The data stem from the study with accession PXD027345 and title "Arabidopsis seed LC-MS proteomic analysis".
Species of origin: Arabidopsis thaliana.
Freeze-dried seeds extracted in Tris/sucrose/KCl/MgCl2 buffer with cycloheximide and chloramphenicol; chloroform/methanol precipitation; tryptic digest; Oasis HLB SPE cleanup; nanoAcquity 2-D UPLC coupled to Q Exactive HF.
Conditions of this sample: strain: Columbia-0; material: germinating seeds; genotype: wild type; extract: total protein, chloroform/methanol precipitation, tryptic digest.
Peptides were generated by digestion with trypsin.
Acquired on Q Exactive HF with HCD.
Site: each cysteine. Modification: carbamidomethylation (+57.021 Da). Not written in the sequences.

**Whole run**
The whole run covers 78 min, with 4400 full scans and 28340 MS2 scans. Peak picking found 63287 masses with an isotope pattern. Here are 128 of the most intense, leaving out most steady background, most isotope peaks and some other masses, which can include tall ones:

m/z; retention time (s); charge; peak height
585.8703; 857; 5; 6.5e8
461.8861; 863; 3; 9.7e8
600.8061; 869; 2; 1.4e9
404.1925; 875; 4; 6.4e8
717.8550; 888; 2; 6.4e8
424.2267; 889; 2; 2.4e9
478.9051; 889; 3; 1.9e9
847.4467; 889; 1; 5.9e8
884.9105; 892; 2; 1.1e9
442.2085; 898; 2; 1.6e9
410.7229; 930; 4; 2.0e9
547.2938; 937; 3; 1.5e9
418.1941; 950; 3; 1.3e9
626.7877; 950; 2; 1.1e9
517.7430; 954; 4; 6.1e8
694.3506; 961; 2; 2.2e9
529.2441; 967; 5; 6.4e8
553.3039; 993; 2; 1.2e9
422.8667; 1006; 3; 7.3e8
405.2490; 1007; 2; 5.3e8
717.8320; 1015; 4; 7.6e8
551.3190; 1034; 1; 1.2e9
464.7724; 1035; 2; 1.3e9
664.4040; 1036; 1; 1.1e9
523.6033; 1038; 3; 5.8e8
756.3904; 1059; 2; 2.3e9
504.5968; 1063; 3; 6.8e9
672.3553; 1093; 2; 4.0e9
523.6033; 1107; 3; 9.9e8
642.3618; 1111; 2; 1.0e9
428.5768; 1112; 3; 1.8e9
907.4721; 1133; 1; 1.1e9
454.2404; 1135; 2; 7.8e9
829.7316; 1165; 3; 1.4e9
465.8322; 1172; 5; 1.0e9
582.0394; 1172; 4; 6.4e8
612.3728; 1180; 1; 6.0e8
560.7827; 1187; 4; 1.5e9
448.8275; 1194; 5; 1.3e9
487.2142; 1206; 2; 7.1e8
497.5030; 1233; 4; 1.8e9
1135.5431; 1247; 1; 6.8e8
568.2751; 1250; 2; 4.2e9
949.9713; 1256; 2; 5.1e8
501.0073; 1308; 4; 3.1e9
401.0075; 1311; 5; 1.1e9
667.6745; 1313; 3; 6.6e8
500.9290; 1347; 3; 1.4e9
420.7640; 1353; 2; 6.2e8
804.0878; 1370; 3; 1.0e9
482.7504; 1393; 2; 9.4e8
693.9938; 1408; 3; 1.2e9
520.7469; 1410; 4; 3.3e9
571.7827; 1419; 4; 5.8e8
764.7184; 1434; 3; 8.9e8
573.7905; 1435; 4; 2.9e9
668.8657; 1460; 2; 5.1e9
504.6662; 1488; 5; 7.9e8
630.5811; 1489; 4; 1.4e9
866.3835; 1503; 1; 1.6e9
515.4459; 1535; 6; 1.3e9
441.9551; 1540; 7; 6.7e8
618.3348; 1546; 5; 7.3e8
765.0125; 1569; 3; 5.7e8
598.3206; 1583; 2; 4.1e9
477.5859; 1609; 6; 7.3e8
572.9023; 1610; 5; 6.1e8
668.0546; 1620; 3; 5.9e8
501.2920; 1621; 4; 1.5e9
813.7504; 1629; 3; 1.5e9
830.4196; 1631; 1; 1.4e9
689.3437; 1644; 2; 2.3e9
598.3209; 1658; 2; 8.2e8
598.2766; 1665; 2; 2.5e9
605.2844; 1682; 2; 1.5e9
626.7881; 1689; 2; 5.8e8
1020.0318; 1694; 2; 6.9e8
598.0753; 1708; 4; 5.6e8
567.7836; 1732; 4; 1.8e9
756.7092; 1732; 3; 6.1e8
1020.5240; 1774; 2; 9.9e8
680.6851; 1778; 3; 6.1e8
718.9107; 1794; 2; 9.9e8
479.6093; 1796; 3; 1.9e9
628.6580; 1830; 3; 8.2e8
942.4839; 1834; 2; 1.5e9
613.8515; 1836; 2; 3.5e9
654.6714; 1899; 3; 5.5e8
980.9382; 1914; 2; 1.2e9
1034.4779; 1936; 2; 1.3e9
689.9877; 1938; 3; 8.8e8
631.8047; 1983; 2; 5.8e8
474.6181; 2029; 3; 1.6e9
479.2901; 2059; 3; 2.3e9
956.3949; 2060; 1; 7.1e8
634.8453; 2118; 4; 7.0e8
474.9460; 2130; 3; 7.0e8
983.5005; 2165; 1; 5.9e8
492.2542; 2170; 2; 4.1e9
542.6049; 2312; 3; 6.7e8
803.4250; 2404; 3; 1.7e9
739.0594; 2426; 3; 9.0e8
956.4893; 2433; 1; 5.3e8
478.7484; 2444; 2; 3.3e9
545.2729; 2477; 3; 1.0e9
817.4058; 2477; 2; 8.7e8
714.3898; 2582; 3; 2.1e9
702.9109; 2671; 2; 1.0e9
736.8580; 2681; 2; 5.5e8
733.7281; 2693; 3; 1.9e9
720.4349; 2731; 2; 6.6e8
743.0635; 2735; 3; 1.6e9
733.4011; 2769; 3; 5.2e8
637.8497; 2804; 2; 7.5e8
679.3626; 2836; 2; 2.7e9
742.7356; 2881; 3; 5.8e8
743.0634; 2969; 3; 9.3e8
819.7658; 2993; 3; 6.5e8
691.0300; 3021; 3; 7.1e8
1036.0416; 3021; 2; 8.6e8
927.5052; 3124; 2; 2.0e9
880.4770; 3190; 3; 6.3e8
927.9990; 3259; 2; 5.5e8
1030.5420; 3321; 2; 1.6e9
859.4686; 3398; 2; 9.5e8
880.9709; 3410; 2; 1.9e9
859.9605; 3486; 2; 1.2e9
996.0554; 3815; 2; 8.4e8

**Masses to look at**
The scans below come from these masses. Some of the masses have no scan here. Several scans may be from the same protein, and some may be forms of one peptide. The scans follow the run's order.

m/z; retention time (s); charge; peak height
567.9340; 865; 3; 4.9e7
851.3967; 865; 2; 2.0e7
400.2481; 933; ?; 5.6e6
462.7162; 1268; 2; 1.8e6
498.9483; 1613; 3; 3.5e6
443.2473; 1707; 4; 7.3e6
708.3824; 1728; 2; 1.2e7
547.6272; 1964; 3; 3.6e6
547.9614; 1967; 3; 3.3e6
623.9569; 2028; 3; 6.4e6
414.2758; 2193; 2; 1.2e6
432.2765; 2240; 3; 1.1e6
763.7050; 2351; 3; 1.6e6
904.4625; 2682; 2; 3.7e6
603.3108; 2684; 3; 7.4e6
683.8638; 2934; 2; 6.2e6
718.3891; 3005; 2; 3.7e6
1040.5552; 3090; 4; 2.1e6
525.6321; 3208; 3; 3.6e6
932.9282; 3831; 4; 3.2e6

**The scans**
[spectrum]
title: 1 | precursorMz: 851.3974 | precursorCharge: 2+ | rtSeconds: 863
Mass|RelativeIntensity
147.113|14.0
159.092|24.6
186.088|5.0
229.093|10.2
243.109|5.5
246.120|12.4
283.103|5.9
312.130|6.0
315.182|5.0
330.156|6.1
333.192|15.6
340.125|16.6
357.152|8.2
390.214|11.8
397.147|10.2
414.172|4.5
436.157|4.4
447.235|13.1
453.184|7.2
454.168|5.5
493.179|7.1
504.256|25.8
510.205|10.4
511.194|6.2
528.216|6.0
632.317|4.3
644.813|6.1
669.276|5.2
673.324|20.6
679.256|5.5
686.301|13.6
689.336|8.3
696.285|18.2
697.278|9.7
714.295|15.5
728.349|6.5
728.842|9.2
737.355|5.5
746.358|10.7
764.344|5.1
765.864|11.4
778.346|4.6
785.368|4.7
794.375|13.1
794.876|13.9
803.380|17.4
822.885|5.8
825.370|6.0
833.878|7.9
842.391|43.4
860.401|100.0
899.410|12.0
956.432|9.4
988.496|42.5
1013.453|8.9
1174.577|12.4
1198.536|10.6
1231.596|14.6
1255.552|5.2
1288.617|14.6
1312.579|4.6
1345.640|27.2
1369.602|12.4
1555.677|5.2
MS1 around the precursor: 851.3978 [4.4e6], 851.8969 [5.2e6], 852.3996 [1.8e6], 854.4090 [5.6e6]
Possible identities:
1) GGGGQGGGWKGGGGQGGGWK (99%)
From: Glycine-rich protein family (MJE4.15, Q9FJS3)
Fragment matches:
147.113 → y1
159.092 → W immonium
186.088 → internal-GQ
229.093 → b4
243.109 → internal-GGQ
315.182 → y2-H2O
333.192 → y2
340.125 → b5-NH3
357.152 → b5
390.214 → y3
397.147 → b6-NH3
414.172 → b6
447.235 → y4
453.184 → b7-H2O
454.168 → b7-NH3
504.256 → y5
510.205 → b8-H2O
511.194 → b8-NH3
528.216 → b8
632.317 → y6
644.813 → y14++
673.324 → y15++
686.301 → a9
689.336 → y7
696.285 → b9-H2O
714.295 → b9
728.842 → y16-NH3++
737.355 → y16++
746.358 → y8
765.864 → y17++
778.346 → b19++
794.375 → y18++
794.876 → y18++ M+1
803.380 → y9
822.885 → y19++
825.370 → b10-NH3
842.391 → b10
860.401 → y10
899.410 → b11
956.432 → b12
988.496 → y11
1013.453 → b13
1174.577 → y12
1198.536 → b15
1231.596 → y13
1255.552 → b16
1288.617 → y14
1312.579 → b17
1345.640 → y15
1369.602 → b18
1555.677 → b19

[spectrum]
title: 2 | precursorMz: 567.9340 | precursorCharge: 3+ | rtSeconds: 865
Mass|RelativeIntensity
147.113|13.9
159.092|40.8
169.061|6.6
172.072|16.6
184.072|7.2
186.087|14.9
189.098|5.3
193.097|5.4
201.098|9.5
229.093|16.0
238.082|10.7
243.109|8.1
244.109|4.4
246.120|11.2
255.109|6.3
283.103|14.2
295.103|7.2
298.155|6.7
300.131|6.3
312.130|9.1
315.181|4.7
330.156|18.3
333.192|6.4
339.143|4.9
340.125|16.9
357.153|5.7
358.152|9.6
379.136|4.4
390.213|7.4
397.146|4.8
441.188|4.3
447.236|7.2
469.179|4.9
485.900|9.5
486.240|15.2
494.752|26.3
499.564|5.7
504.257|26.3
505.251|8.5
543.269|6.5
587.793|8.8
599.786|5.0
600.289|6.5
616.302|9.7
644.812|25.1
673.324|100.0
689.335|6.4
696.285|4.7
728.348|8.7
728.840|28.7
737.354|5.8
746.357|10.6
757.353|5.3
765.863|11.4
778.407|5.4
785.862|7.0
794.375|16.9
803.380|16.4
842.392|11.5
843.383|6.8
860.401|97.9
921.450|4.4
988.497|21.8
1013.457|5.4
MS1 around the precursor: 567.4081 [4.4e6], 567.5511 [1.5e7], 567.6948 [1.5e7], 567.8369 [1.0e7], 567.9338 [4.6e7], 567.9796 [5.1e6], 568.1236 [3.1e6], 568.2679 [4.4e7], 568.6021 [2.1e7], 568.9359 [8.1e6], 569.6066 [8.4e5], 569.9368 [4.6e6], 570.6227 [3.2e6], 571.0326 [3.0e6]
The same neutral mass as scan 1, in a different charge state and at about the same time. Recurring here: scan 1's y9, y10, y11, y14++, y15++, y16++, y17++ and y18++.
Possible identities:
1) GGGGQGGGWKGGGGQGGGWK (99%)
From: Glycine-rich protein family (MJE4.15, Q9FJS3)
Fragment matches:
147.113 → y1
159.092 → W immonium
172.072 → b3
186.087 → internal-GQ
201.098 → a4
229.093 → b4
243.109 → internal-GGQ
244.109 → internal-GW
300.131 → internal-GGGQ
315.181 → y2-H2O
333.192 → y2
339.143 → b5-H2O
340.125 → b5-NH3
357.153 → b5
358.152 → internal-GGGW
390.213 → y3
397.146 → b6-NH3
447.236 → y4
486.240 → y11-NH3++
494.752 → y11++
504.257 → y5
587.793 → y12++
616.302 → y13++
644.812 → y14++
673.324 → y15++
689.335 → y7
696.285 → b9-H2O
728.840 → y16-NH3++
737.354 → y16++
746.357 → y8
757.353 → y17-NH3++
765.863 → y17++
785.862 → y18-NH3++
794.375 → y18++
803.380 → y9
842.392 → b10
843.383 → y10-NH3
860.401 → y10
988.497 → y11
1013.457 → b13

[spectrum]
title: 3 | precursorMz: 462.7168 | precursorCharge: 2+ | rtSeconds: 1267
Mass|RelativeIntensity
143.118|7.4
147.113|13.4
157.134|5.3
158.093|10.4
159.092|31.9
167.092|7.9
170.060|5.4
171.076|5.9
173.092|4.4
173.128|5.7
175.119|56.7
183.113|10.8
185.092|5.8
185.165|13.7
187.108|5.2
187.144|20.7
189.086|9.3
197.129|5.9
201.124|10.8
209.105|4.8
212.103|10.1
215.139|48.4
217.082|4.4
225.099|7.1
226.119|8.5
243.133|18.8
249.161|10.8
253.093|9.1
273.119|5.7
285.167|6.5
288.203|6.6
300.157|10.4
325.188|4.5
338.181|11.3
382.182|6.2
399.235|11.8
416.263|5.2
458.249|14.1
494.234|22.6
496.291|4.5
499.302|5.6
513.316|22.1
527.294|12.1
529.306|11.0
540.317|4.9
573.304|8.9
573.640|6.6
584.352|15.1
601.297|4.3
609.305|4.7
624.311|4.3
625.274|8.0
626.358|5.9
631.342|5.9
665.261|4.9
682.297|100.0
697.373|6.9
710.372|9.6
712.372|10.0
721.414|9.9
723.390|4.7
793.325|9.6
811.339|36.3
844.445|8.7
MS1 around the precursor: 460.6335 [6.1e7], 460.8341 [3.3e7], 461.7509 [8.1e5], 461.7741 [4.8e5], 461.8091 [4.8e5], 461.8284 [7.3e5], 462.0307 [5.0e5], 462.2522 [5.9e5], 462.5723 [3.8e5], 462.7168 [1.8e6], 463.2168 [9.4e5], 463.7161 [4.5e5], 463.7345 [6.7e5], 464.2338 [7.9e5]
Possible identities:
1) LEGMGFDR (99%)
From: Ubiquitin receptor RAD23d (RAD23D, Q84L30)
Fragment matches:
158.093 → y1-NH3
175.119 → y1
215.139 → a2
243.133 → b2
273.119 → y2-NH3
300.157 → b3
494.234 → y4
625.274 → y5
682.297 → y6
793.325 → y7-H2O
811.339 → y7

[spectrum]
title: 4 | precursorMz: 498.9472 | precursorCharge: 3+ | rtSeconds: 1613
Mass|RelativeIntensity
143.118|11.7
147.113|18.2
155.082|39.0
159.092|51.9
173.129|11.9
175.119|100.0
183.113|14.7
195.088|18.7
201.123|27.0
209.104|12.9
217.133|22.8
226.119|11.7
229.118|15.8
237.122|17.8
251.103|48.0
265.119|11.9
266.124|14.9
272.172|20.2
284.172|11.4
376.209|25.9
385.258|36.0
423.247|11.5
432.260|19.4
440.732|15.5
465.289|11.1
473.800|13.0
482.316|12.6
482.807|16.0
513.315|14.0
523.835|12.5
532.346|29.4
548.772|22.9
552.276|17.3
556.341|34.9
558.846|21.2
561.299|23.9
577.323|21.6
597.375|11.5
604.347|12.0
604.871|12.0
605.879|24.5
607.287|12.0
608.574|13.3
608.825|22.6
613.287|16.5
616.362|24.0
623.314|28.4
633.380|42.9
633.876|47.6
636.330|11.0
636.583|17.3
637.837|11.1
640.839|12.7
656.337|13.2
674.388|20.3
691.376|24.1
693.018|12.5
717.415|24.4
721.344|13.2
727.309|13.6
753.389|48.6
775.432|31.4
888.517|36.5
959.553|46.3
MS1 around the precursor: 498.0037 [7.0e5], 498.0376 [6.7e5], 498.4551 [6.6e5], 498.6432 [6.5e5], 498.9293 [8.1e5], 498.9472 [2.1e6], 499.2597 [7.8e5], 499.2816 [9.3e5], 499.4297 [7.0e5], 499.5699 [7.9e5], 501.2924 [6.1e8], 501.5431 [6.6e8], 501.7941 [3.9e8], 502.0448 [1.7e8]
Possible identities:
1) LDLGHALTLEKER (99%)
From: Probable enoyl-CoA hydratase 1, peroxisomal (ECHIA, Q6NL24)
Fragment matches:
175.119 → y1
201.123 → a2
229.118 → b2
266.124 → internal-GHA
432.260 → y3
561.299 → y4
577.323 → y10++
674.388 → y5
691.376 → y12++
775.432 → y6
888.517 → y7
959.553 → y8

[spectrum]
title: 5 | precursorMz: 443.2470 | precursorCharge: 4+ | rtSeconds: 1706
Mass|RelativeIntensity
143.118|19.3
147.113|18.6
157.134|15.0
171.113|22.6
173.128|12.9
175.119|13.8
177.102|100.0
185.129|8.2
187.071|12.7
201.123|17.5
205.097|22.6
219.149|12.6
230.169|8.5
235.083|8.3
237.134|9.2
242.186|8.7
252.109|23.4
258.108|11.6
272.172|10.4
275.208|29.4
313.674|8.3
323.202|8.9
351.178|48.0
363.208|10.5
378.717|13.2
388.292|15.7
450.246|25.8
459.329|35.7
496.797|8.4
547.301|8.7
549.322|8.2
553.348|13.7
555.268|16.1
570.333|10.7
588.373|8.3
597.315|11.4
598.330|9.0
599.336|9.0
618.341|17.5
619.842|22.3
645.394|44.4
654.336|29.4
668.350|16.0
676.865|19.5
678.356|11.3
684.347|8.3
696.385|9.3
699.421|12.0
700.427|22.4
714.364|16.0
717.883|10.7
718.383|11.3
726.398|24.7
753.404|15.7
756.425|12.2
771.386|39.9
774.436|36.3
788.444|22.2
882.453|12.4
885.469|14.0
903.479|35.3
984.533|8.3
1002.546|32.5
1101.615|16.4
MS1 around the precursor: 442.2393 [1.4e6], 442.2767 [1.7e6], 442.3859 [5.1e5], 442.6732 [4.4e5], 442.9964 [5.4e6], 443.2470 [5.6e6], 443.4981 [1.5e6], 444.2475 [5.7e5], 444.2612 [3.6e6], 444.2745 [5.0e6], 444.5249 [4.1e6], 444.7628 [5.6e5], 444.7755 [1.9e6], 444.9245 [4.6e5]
Possible identities:
1) LGFVNHVVEEGEALKK with an M+1 precursor (99%)
From: Probable enoyl-CoA hydratase 1, peroxisomal (ECHIA, Q6NL24)
Fragment matches:
143.118 → a2
147.113 → y1
157.134 → internal-AL-CO
171.113 → b2
177.102 → internal-GF-CO
185.129 → internal-AL
187.071 → internal-EG
205.097 → internal-GF
230.169 → y4++
237.134 → internal-HV
242.186 → internal-LK
252.109 → internal-NH
258.108 → internal-GEA
275.208 → y2
323.202 → y6++
351.178 → internal-VNH
378.717 → y7-H2O++
388.292 → y3
450.246 → internal-VNHV
459.329 → y4
588.373 → y5
619.842 → y11++
645.394 → y6
668.350 → b6
676.865 → y12++
717.883 → y13-NH3++
718.383 → y13-NH3++ M+1
726.398 → y13++
756.425 → y7-H2O
774.436 → y7
885.469 → y8-H2O
903.479 → y8
984.533 → y9-H2O
1002.546 → y9
1101.615 → y10

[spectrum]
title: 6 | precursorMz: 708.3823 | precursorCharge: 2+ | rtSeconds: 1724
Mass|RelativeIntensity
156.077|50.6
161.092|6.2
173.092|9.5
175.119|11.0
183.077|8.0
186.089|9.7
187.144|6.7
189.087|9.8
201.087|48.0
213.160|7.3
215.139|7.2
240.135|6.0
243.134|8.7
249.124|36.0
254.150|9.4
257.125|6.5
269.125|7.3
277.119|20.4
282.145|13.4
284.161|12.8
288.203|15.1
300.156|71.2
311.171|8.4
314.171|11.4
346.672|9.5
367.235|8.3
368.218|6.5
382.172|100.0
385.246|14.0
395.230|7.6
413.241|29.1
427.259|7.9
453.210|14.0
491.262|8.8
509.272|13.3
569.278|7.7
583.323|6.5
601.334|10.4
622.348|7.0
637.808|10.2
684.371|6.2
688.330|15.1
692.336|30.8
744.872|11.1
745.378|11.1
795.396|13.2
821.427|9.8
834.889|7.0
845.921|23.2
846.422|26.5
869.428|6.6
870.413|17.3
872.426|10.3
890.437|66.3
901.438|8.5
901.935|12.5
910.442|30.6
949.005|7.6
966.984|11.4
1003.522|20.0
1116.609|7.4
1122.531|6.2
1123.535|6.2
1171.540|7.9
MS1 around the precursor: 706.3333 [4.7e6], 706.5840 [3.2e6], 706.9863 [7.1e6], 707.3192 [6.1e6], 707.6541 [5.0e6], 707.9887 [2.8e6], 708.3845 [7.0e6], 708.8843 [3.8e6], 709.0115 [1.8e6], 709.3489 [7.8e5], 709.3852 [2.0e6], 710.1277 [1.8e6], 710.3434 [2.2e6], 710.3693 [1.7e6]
Possible identities:
1) AIDLIDEAGSR[+0.9840]VR (40%)
2) another sequence or form (60%)
From: Chaperone protein ClpC1, chloroplastic (CLPC1, Q9FI56) (or a close relative), if the peptide is right
Fragment matches:
175.119 → y1
282.145 → b3-H2O
300.156 → b3
385.246 → a4
395.230 → b4-H2O
413.241 → b4
872.426 → y8-H2O
890.437 → y8
1003.522 → y9
1116.609 → y10

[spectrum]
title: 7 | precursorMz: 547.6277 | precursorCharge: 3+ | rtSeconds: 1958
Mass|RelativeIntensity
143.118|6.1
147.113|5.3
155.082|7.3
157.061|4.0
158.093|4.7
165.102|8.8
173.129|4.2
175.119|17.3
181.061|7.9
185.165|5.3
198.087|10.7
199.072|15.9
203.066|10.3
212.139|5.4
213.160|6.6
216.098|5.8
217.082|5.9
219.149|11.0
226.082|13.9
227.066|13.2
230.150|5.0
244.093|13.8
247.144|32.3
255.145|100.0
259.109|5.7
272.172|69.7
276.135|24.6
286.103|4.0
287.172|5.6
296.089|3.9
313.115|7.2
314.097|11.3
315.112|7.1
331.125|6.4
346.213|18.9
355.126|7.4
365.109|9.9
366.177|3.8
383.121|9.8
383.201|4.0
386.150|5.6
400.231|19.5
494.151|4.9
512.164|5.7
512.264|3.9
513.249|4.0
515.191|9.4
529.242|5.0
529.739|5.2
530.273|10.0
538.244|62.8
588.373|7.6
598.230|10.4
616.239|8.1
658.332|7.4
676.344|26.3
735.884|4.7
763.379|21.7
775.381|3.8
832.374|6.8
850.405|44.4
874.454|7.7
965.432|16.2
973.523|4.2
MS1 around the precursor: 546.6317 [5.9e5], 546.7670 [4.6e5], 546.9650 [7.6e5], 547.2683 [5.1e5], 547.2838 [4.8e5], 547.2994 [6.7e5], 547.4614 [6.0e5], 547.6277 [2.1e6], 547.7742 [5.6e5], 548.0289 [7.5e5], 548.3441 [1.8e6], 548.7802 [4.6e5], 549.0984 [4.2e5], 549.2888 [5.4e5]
Possible identities:
1) LGFVNHVVEEGEALK (90%)
From: Probable enoyl-CoA hydratase 1, peroxisomal (ECHIA, Q6NL24)
Fragment matches:
143.118 → a2
147.113 → y1
735.884 → y13++
775.381 → y7
874.454 → y8
973.523 → y9

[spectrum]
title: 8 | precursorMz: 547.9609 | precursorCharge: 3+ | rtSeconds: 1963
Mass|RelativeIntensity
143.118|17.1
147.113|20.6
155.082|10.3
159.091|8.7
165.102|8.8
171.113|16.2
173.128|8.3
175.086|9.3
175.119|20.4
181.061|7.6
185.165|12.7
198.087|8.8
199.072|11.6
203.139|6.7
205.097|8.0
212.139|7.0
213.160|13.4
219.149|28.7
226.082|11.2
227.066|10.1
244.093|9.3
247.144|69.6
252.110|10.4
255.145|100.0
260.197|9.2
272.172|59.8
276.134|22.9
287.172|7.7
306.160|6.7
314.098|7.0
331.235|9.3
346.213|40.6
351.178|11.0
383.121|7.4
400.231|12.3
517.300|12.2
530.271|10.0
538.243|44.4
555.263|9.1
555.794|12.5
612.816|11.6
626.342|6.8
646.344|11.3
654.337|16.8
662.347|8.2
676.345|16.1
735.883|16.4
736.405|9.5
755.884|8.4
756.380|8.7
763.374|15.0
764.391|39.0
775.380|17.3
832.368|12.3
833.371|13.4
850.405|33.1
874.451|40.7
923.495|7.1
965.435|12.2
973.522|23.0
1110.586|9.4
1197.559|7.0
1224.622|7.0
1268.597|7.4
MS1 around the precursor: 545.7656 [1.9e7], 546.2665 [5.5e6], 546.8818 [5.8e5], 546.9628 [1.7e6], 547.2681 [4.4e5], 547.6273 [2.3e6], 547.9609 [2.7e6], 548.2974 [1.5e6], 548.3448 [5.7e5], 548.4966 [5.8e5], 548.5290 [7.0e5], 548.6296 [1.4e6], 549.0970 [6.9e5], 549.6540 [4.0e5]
Possible identities:
1) LGFVNHVVEEGEALK with an M+1 precursor (99%)
From: Probable enoyl-CoA hydratase 1, peroxisomal (ECHIA, Q6NL24)
Fragment matches:
143.118 → a2
147.113 → y1
171.113 → b2
260.197 → y2
331.235 → y3
351.178 → internal-VNH
517.300 → y5
555.794 → y10++
612.816 → y11++
646.344 → y6
662.347 → y12++
735.883 → y13++
755.884 → y14-NH3++
756.380 → y14-NH3++ M+1
764.391 → y14++
775.380 → y7
874.451 → y8
973.522 → y9
1110.586 → y10
1224.622 → y11

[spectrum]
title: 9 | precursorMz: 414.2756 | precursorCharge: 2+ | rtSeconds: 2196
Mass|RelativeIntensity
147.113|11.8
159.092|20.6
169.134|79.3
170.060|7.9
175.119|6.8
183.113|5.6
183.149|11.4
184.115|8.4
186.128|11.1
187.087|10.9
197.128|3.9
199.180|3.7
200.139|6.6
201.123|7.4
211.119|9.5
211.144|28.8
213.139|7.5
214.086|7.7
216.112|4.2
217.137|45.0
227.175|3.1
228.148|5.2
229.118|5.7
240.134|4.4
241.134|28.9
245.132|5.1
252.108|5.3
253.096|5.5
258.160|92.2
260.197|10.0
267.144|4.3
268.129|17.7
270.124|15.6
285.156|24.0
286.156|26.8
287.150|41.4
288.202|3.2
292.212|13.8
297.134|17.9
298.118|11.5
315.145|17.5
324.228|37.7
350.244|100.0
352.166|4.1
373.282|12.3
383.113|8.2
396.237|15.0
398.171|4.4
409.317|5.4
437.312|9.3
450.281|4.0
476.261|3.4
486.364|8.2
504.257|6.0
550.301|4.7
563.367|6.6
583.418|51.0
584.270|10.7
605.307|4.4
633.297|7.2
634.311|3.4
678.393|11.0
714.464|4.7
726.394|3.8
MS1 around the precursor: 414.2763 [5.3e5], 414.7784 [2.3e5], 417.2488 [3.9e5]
Possible identities:
1) LMPLLLK (99%)
From: 3'(2'),5'-bisphosphate nucleotidase 1 (SAL1, Q42546)
Fragment matches:
147.113 → y1
217.137 → a2
245.132 → b2
260.197 → y2
292.212 → y5++
373.282 → y3
486.364 → y4
583.418 → y5
714.464 → y6

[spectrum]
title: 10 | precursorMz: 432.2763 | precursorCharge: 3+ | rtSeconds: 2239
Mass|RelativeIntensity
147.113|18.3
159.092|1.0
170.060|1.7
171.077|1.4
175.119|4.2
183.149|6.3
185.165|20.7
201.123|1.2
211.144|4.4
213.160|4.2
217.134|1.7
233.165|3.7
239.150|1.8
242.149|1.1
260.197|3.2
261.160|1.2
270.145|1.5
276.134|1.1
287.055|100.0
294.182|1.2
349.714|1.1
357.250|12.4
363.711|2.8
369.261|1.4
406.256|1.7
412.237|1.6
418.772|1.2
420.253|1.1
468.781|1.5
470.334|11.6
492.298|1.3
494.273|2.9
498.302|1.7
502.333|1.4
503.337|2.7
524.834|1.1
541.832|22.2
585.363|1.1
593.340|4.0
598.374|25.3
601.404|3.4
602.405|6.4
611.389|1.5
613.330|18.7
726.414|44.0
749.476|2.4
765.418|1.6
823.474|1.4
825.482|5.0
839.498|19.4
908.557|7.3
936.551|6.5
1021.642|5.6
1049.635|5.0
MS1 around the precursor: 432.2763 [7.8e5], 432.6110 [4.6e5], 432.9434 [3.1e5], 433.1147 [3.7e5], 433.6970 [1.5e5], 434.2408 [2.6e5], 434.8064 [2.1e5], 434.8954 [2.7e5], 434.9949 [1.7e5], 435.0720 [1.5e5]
Possible identities:
1) VLVRLEDLPIK (99%)
From: 10 kDa chaperonin 2, chloroplastic (CPN10-2, O80504)
Fragment matches:
147.113 → y1
185.165 → a2
213.160 → b2
260.197 → y2
357.250 → y3
369.261 → internal-LVR
470.334 → y4
492.298 → y8++
498.302 → internal-VRLE
541.832 → y9++
585.363 → y5
598.374 → y10++
825.482 → b7

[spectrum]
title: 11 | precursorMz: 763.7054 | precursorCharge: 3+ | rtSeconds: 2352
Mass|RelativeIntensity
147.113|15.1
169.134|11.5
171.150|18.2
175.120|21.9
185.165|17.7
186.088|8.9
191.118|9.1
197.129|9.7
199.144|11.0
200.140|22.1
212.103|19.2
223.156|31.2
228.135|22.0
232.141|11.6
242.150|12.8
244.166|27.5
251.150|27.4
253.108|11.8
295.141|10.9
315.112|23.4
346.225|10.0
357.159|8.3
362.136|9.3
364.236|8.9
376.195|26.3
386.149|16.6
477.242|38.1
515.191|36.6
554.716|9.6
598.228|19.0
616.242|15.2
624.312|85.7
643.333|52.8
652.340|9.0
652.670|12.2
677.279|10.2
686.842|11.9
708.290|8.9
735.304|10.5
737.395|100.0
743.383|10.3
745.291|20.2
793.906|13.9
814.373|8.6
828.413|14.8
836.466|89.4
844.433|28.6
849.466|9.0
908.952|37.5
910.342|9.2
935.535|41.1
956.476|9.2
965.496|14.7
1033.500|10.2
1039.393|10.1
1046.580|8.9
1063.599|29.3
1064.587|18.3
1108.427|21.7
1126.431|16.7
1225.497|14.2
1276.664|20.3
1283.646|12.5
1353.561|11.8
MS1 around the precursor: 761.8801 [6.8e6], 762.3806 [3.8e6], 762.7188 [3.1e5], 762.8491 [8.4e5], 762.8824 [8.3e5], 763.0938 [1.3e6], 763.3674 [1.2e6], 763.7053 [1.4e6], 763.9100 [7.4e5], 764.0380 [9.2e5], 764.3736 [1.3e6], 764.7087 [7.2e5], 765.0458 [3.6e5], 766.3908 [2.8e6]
Possible identities:
1) AFKDMDSDESVQVVIFTGSGR with an M+1 precursor (99%)
From: Probable enoyl-CoA hydratase 1, peroxisomal (ECHIA, Q6NL24)
Fragment matches:
171.150 → internal-VV-CO
175.120 → y1
191.118 → a2
199.144 → internal-VV
200.140 → internal-VQ-CO
228.135 → internal-VQ
232.141 → y2
376.195 → y4
477.242 → y5
554.716 → b10-H2O++
624.312 → y6
677.279 → b12++
737.395 → y7
836.466 → y8
935.535 → y9
1039.393 → b9
1046.580 → y10-NH3
1063.599 → y10
1108.427 → b10-H2O
1126.431 → b10
1225.497 → b11
1353.561 → b12

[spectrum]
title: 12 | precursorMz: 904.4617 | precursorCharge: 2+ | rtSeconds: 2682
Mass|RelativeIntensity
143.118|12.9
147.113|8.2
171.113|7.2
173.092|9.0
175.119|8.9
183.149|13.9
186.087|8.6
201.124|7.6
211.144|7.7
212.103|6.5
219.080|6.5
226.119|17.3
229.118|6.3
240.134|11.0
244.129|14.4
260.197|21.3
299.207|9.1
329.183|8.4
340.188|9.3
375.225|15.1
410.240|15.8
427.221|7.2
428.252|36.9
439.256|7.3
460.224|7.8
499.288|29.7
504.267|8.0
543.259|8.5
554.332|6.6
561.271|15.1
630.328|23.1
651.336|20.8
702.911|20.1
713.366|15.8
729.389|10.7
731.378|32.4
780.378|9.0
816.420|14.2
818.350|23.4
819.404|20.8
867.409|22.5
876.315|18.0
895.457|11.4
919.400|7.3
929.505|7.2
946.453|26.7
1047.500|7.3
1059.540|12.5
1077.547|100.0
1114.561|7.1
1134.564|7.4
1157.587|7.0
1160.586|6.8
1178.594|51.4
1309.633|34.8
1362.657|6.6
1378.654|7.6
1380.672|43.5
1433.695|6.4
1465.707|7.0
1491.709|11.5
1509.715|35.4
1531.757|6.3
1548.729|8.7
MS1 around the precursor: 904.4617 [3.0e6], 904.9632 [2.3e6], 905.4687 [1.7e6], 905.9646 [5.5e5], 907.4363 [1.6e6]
Possible identities:
1) GLKEAMTPLSEFEDKL (99%)
From: Elongation factor 2 (LOS1, Q9ASR1)
Fragment matches:
143.118 → a2
171.113 → b2
183.149 → internal-PL-CO
201.124 → internal-LS
211.144 → internal-PL
244.129 → internal-DK
260.197 → y2
299.207 → b3
329.183 → internal-KEA
375.225 → y3
410.240 → b4-H2O
427.221 → internal-PLSE
428.252 → b4
460.224 → internal-KEAM
499.288 → b5
504.267 → y4
630.328 → b6
651.336 → y5
713.366 → b7-H2O
731.378 → b7
780.378 → y6
819.404 → y14++
867.409 → y7
895.457 → parent-H2O++
1059.540 → y9-H2O
1077.547 → y9
1157.587 → b11
1160.586 → y10-H2O
1178.594 → y10
1309.633 → y11
1362.657 → y12-H2O
1380.672 → y12
1433.695 → b13
1491.709 → y13-H2O
1509.715 → y13
1548.729 → b14

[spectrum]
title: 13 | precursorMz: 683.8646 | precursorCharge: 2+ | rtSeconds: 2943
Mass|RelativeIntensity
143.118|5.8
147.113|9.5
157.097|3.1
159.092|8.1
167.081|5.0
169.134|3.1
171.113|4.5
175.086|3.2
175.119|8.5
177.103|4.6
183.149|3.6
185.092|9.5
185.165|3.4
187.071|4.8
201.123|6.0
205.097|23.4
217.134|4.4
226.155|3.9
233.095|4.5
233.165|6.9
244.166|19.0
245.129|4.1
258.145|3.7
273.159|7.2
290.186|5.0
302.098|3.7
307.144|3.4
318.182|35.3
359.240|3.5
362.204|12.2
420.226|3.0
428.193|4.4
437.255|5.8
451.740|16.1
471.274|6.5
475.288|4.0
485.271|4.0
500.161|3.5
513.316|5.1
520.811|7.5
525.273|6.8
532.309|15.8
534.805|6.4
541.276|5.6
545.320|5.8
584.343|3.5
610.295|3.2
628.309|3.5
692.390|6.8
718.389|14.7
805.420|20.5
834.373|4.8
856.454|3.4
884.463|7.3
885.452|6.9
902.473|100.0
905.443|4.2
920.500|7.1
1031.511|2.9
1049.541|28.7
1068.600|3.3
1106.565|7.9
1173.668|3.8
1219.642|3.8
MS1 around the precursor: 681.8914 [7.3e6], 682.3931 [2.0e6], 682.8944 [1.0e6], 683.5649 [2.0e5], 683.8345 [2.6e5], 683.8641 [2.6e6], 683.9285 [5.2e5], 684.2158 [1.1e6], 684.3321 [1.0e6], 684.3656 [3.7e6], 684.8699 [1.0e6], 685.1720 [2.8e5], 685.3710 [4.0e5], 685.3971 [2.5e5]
Possible identities:
1) FGIFPSWGLSQK (99%)
From: Probable enoyl-CoA hydratase 1, peroxisomal (ECHIA, Q6NL24)
Fragment matches:
143.118 → internal-GI-CO
147.113 → y1
157.097 → internal-PS-CO
159.092 → W immonium
167.081 → internal-PS-H2O
171.113 → internal-GI
177.103 → a2
185.092 → internal-PS
201.123 → internal-LS
205.097 → b2
217.134 → internal-FP-CO
245.129 → internal-FP
258.145 → y2-NH3
290.186 → a3
318.182 → b3
362.204 → y3
428.193 → internal-PSWG
451.740 → y8++
475.288 → y4
525.273 → y9++
532.309 → y5
541.276 → internal-PSWGL
628.309 → internal-PSWGLS
718.389 → y6
805.420 → y7
884.463 → y8-H2O
885.452 → y8-NH3
902.473 → y8
1049.541 → y9
1219.642 → y11

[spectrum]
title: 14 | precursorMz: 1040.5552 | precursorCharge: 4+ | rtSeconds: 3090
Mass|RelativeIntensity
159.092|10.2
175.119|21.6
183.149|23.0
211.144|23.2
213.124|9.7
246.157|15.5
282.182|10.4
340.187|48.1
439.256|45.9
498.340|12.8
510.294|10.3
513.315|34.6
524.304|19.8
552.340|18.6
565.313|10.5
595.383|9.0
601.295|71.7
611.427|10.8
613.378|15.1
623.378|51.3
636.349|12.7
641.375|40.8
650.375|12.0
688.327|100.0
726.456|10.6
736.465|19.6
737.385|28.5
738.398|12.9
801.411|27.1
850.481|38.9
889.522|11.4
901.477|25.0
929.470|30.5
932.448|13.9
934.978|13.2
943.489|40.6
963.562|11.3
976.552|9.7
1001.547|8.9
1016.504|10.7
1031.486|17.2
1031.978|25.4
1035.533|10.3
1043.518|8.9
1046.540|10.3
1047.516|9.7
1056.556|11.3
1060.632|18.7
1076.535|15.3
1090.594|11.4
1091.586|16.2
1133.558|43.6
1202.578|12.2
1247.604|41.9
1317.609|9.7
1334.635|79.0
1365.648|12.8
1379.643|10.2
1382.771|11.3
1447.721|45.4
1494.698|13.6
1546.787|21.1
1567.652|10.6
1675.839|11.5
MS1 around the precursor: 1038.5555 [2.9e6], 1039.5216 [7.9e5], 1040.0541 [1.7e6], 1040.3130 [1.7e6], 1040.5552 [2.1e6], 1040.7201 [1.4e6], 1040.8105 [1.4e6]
Possible identities:
1) [+43.0058]-KPIIGAINGFAITAGFELALACDILVASRGAKFMDTHAR (35%)
2) another sequence or form (65%)
From: Probable enoyl-CoA hydratase 1, peroxisomal (ECHIA, Q6NL24), if the peptide is right
Fragment matches:
175.119 → y1
246.157 → y2
552.340 → b5
623.378 → b6
736.465 → b7
889.522 → b9-H2O
1076.535 → y9
1133.558 → y10
1447.721 → y13
1546.787 → y14

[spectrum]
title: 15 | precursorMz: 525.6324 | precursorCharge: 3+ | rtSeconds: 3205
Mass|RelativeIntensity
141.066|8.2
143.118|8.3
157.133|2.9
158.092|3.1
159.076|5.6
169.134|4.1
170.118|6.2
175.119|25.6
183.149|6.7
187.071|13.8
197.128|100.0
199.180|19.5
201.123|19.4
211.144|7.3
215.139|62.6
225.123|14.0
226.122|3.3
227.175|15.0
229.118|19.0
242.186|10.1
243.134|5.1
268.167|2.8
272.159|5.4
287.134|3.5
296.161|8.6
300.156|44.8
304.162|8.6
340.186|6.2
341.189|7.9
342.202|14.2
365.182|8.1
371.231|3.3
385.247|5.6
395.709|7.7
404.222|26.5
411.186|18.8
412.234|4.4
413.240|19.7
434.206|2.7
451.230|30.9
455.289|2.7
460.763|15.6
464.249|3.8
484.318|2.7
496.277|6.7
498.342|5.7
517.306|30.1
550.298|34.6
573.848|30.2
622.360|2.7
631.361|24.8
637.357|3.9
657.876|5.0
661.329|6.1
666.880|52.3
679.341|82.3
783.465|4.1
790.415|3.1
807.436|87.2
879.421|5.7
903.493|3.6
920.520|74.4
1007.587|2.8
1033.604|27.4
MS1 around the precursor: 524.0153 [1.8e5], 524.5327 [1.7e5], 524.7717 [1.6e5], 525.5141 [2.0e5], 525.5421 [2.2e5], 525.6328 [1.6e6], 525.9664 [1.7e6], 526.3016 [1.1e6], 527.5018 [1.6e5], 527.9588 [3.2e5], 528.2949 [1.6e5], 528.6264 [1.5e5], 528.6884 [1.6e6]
Possible identities:
1) EIADILLKEVFER (99%)
From: Chaperone protein ClpC1, chloroplastic (CLPC1, Q9FI56)
Fragment matches:
158.092 → y1-NH3
159.076 → internal-AD-CO
175.119 → y1
187.071 → internal-AD
199.180 → internal-IL-CO
201.123 → internal-DI-CO
215.139 → a2
225.123 → b2-H2O
227.175 → internal-IL
229.118 → internal-DI
242.186 → internal-LK
243.134 → b2
287.134 → y2-NH3
296.161 → b3-H2O
300.156 → internal-IAD
304.162 → y2
342.202 → internal-DIL
371.231 → internal-LKE
395.709 → y6-NH3++
404.222 → y6++
411.186 → b4-H2O
413.240 → internal-IADI
434.206 → y3-NH3
451.230 → y3
455.289 → internal-DILL
460.763 → y7++
517.306 → y8++
550.298 → y4
573.848 → y9++
622.360 → y10-H2O++
631.361 → y10++
637.357 → b6-H2O
657.876 → y11-H2O++
661.329 → y5-H2O
666.880 → y11++
679.341 → y5
790.415 → y6-NH3
807.436 → y6
903.493 → y7-NH3
920.520 → y7
1033.604 → y8

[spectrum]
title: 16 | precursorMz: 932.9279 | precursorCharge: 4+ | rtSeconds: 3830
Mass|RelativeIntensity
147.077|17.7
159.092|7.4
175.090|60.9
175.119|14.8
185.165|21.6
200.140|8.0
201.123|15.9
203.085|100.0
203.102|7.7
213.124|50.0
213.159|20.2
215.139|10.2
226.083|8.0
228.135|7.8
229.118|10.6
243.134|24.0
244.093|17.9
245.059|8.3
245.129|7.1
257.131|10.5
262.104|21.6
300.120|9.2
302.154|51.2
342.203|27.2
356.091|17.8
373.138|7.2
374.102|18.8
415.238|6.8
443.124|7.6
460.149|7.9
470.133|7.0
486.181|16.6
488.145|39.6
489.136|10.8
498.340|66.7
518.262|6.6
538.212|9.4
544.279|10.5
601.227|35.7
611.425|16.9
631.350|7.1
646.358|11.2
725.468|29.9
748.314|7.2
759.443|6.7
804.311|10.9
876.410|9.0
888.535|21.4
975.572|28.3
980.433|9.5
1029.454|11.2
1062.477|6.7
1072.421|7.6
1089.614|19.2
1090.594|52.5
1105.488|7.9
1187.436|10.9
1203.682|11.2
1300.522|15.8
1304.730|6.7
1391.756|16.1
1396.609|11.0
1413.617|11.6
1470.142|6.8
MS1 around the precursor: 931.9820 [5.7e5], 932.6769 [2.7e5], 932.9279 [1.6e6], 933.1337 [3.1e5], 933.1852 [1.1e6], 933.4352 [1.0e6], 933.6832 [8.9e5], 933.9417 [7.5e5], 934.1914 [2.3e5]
Possible identities:
1) AMVLEVFFACNKN[+0.9840]EELAANYLLDHMHEFEDQ (30%)
2) AMVLEVFFACN[+0.9840]KNEELAANYLLDHMHEFEDQ (30%)
3) AMVLEVFFACNKNEELAAN[+0.9840]YLLDHMHEFEDQ (25%)
From: Ubiquitin receptor RAD23d (RAD23D, Q84L30)
Fragment matches under the best match:
147.077 → y1
175.090 → a2
203.085 → b2
244.093 → y2-H2O
262.104 → y2
302.154 → b3
342.203 → internal-VLE
373.138 → y3-H2O
415.238 → b4
538.212 → y4
544.279 → b5
804.311 → y6
980.433 → y24+++
1029.454 → y25+++
1062.477 → y26+++
1072.421 → y8
1105.488 → y27+++
1187.436 → y9
1300.522 → y10
1396.609 → y23++
1413.617 → y11
1470.142 → y24++

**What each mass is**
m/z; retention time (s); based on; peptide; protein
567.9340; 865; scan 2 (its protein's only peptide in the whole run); GGGGQGGGWKGGGGQGGGWK; MJE4.15 (rests on one peptide)
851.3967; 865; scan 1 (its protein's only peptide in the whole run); GGGGQGGGWKGGGGQGGGWK; MJE4.15 (rests on one peptide)
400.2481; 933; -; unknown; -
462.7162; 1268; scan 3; LEGMGFDR; RAD23D
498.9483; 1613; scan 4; LDLGHALTLEKER; ECHIA
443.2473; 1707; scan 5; LGFVNHVVEEGEALKK with an M+1 precursor; ECHIA
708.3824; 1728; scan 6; AIDLIDEAGSR[+0.9840]VR (only a guess); CLPC1 (or a close relative), if the peptide is right
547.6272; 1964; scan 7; LGFVNHVVEEGEALK; ECHIA
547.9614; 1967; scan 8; LGFVNHVVEEGEALK with an M+1 precursor; ECHIA
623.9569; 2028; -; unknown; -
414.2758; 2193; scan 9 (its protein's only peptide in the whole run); LMPLLLK; SAL1 (rests on one peptide)
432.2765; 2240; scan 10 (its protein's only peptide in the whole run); VLVRLEDLPIK; CPN10-2 (rests on one peptide)
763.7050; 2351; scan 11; AFKDMDSDESVQVVIFTGSGR with an M+1 precursor; ECHIA
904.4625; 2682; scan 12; GLKEAMTPLSEFEDKL; LOS1
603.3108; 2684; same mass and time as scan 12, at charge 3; GLKEAMTPLSEFEDKL; LOS1
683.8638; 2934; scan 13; FGIFPSWGLSQK; ECHIA
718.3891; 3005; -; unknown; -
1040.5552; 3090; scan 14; [+43.0058]-KPIIGAINGFAITAGFELALACDILVASRGAKFMDTHAR (only a guess); ECHIA, if the peptide is right
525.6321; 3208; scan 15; EIADILLKEVFER; CLPC1
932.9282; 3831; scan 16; AMVLEVFFACNKN[+0.9840]EELAANYLLDHMHEFEDQ (site uncertain); RAD23D

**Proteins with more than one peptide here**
- Scans 3 and 16: 2 peptides of Ubiquitin receptor RAD23d (RAD23D, Q84L30). These scans cover residues 340-378 of its 378 residues.
- Scans 4, 5, 7, 8, 11 and 13: 5 peptides of Probable enoyl-CoA hydratase 1, peroxisomal (ECHIA, Q6NL24). These scans cover residues 44-64, 138-149, 177-192 and 221-233 of its 265 residues. Scan 14 may belong here too.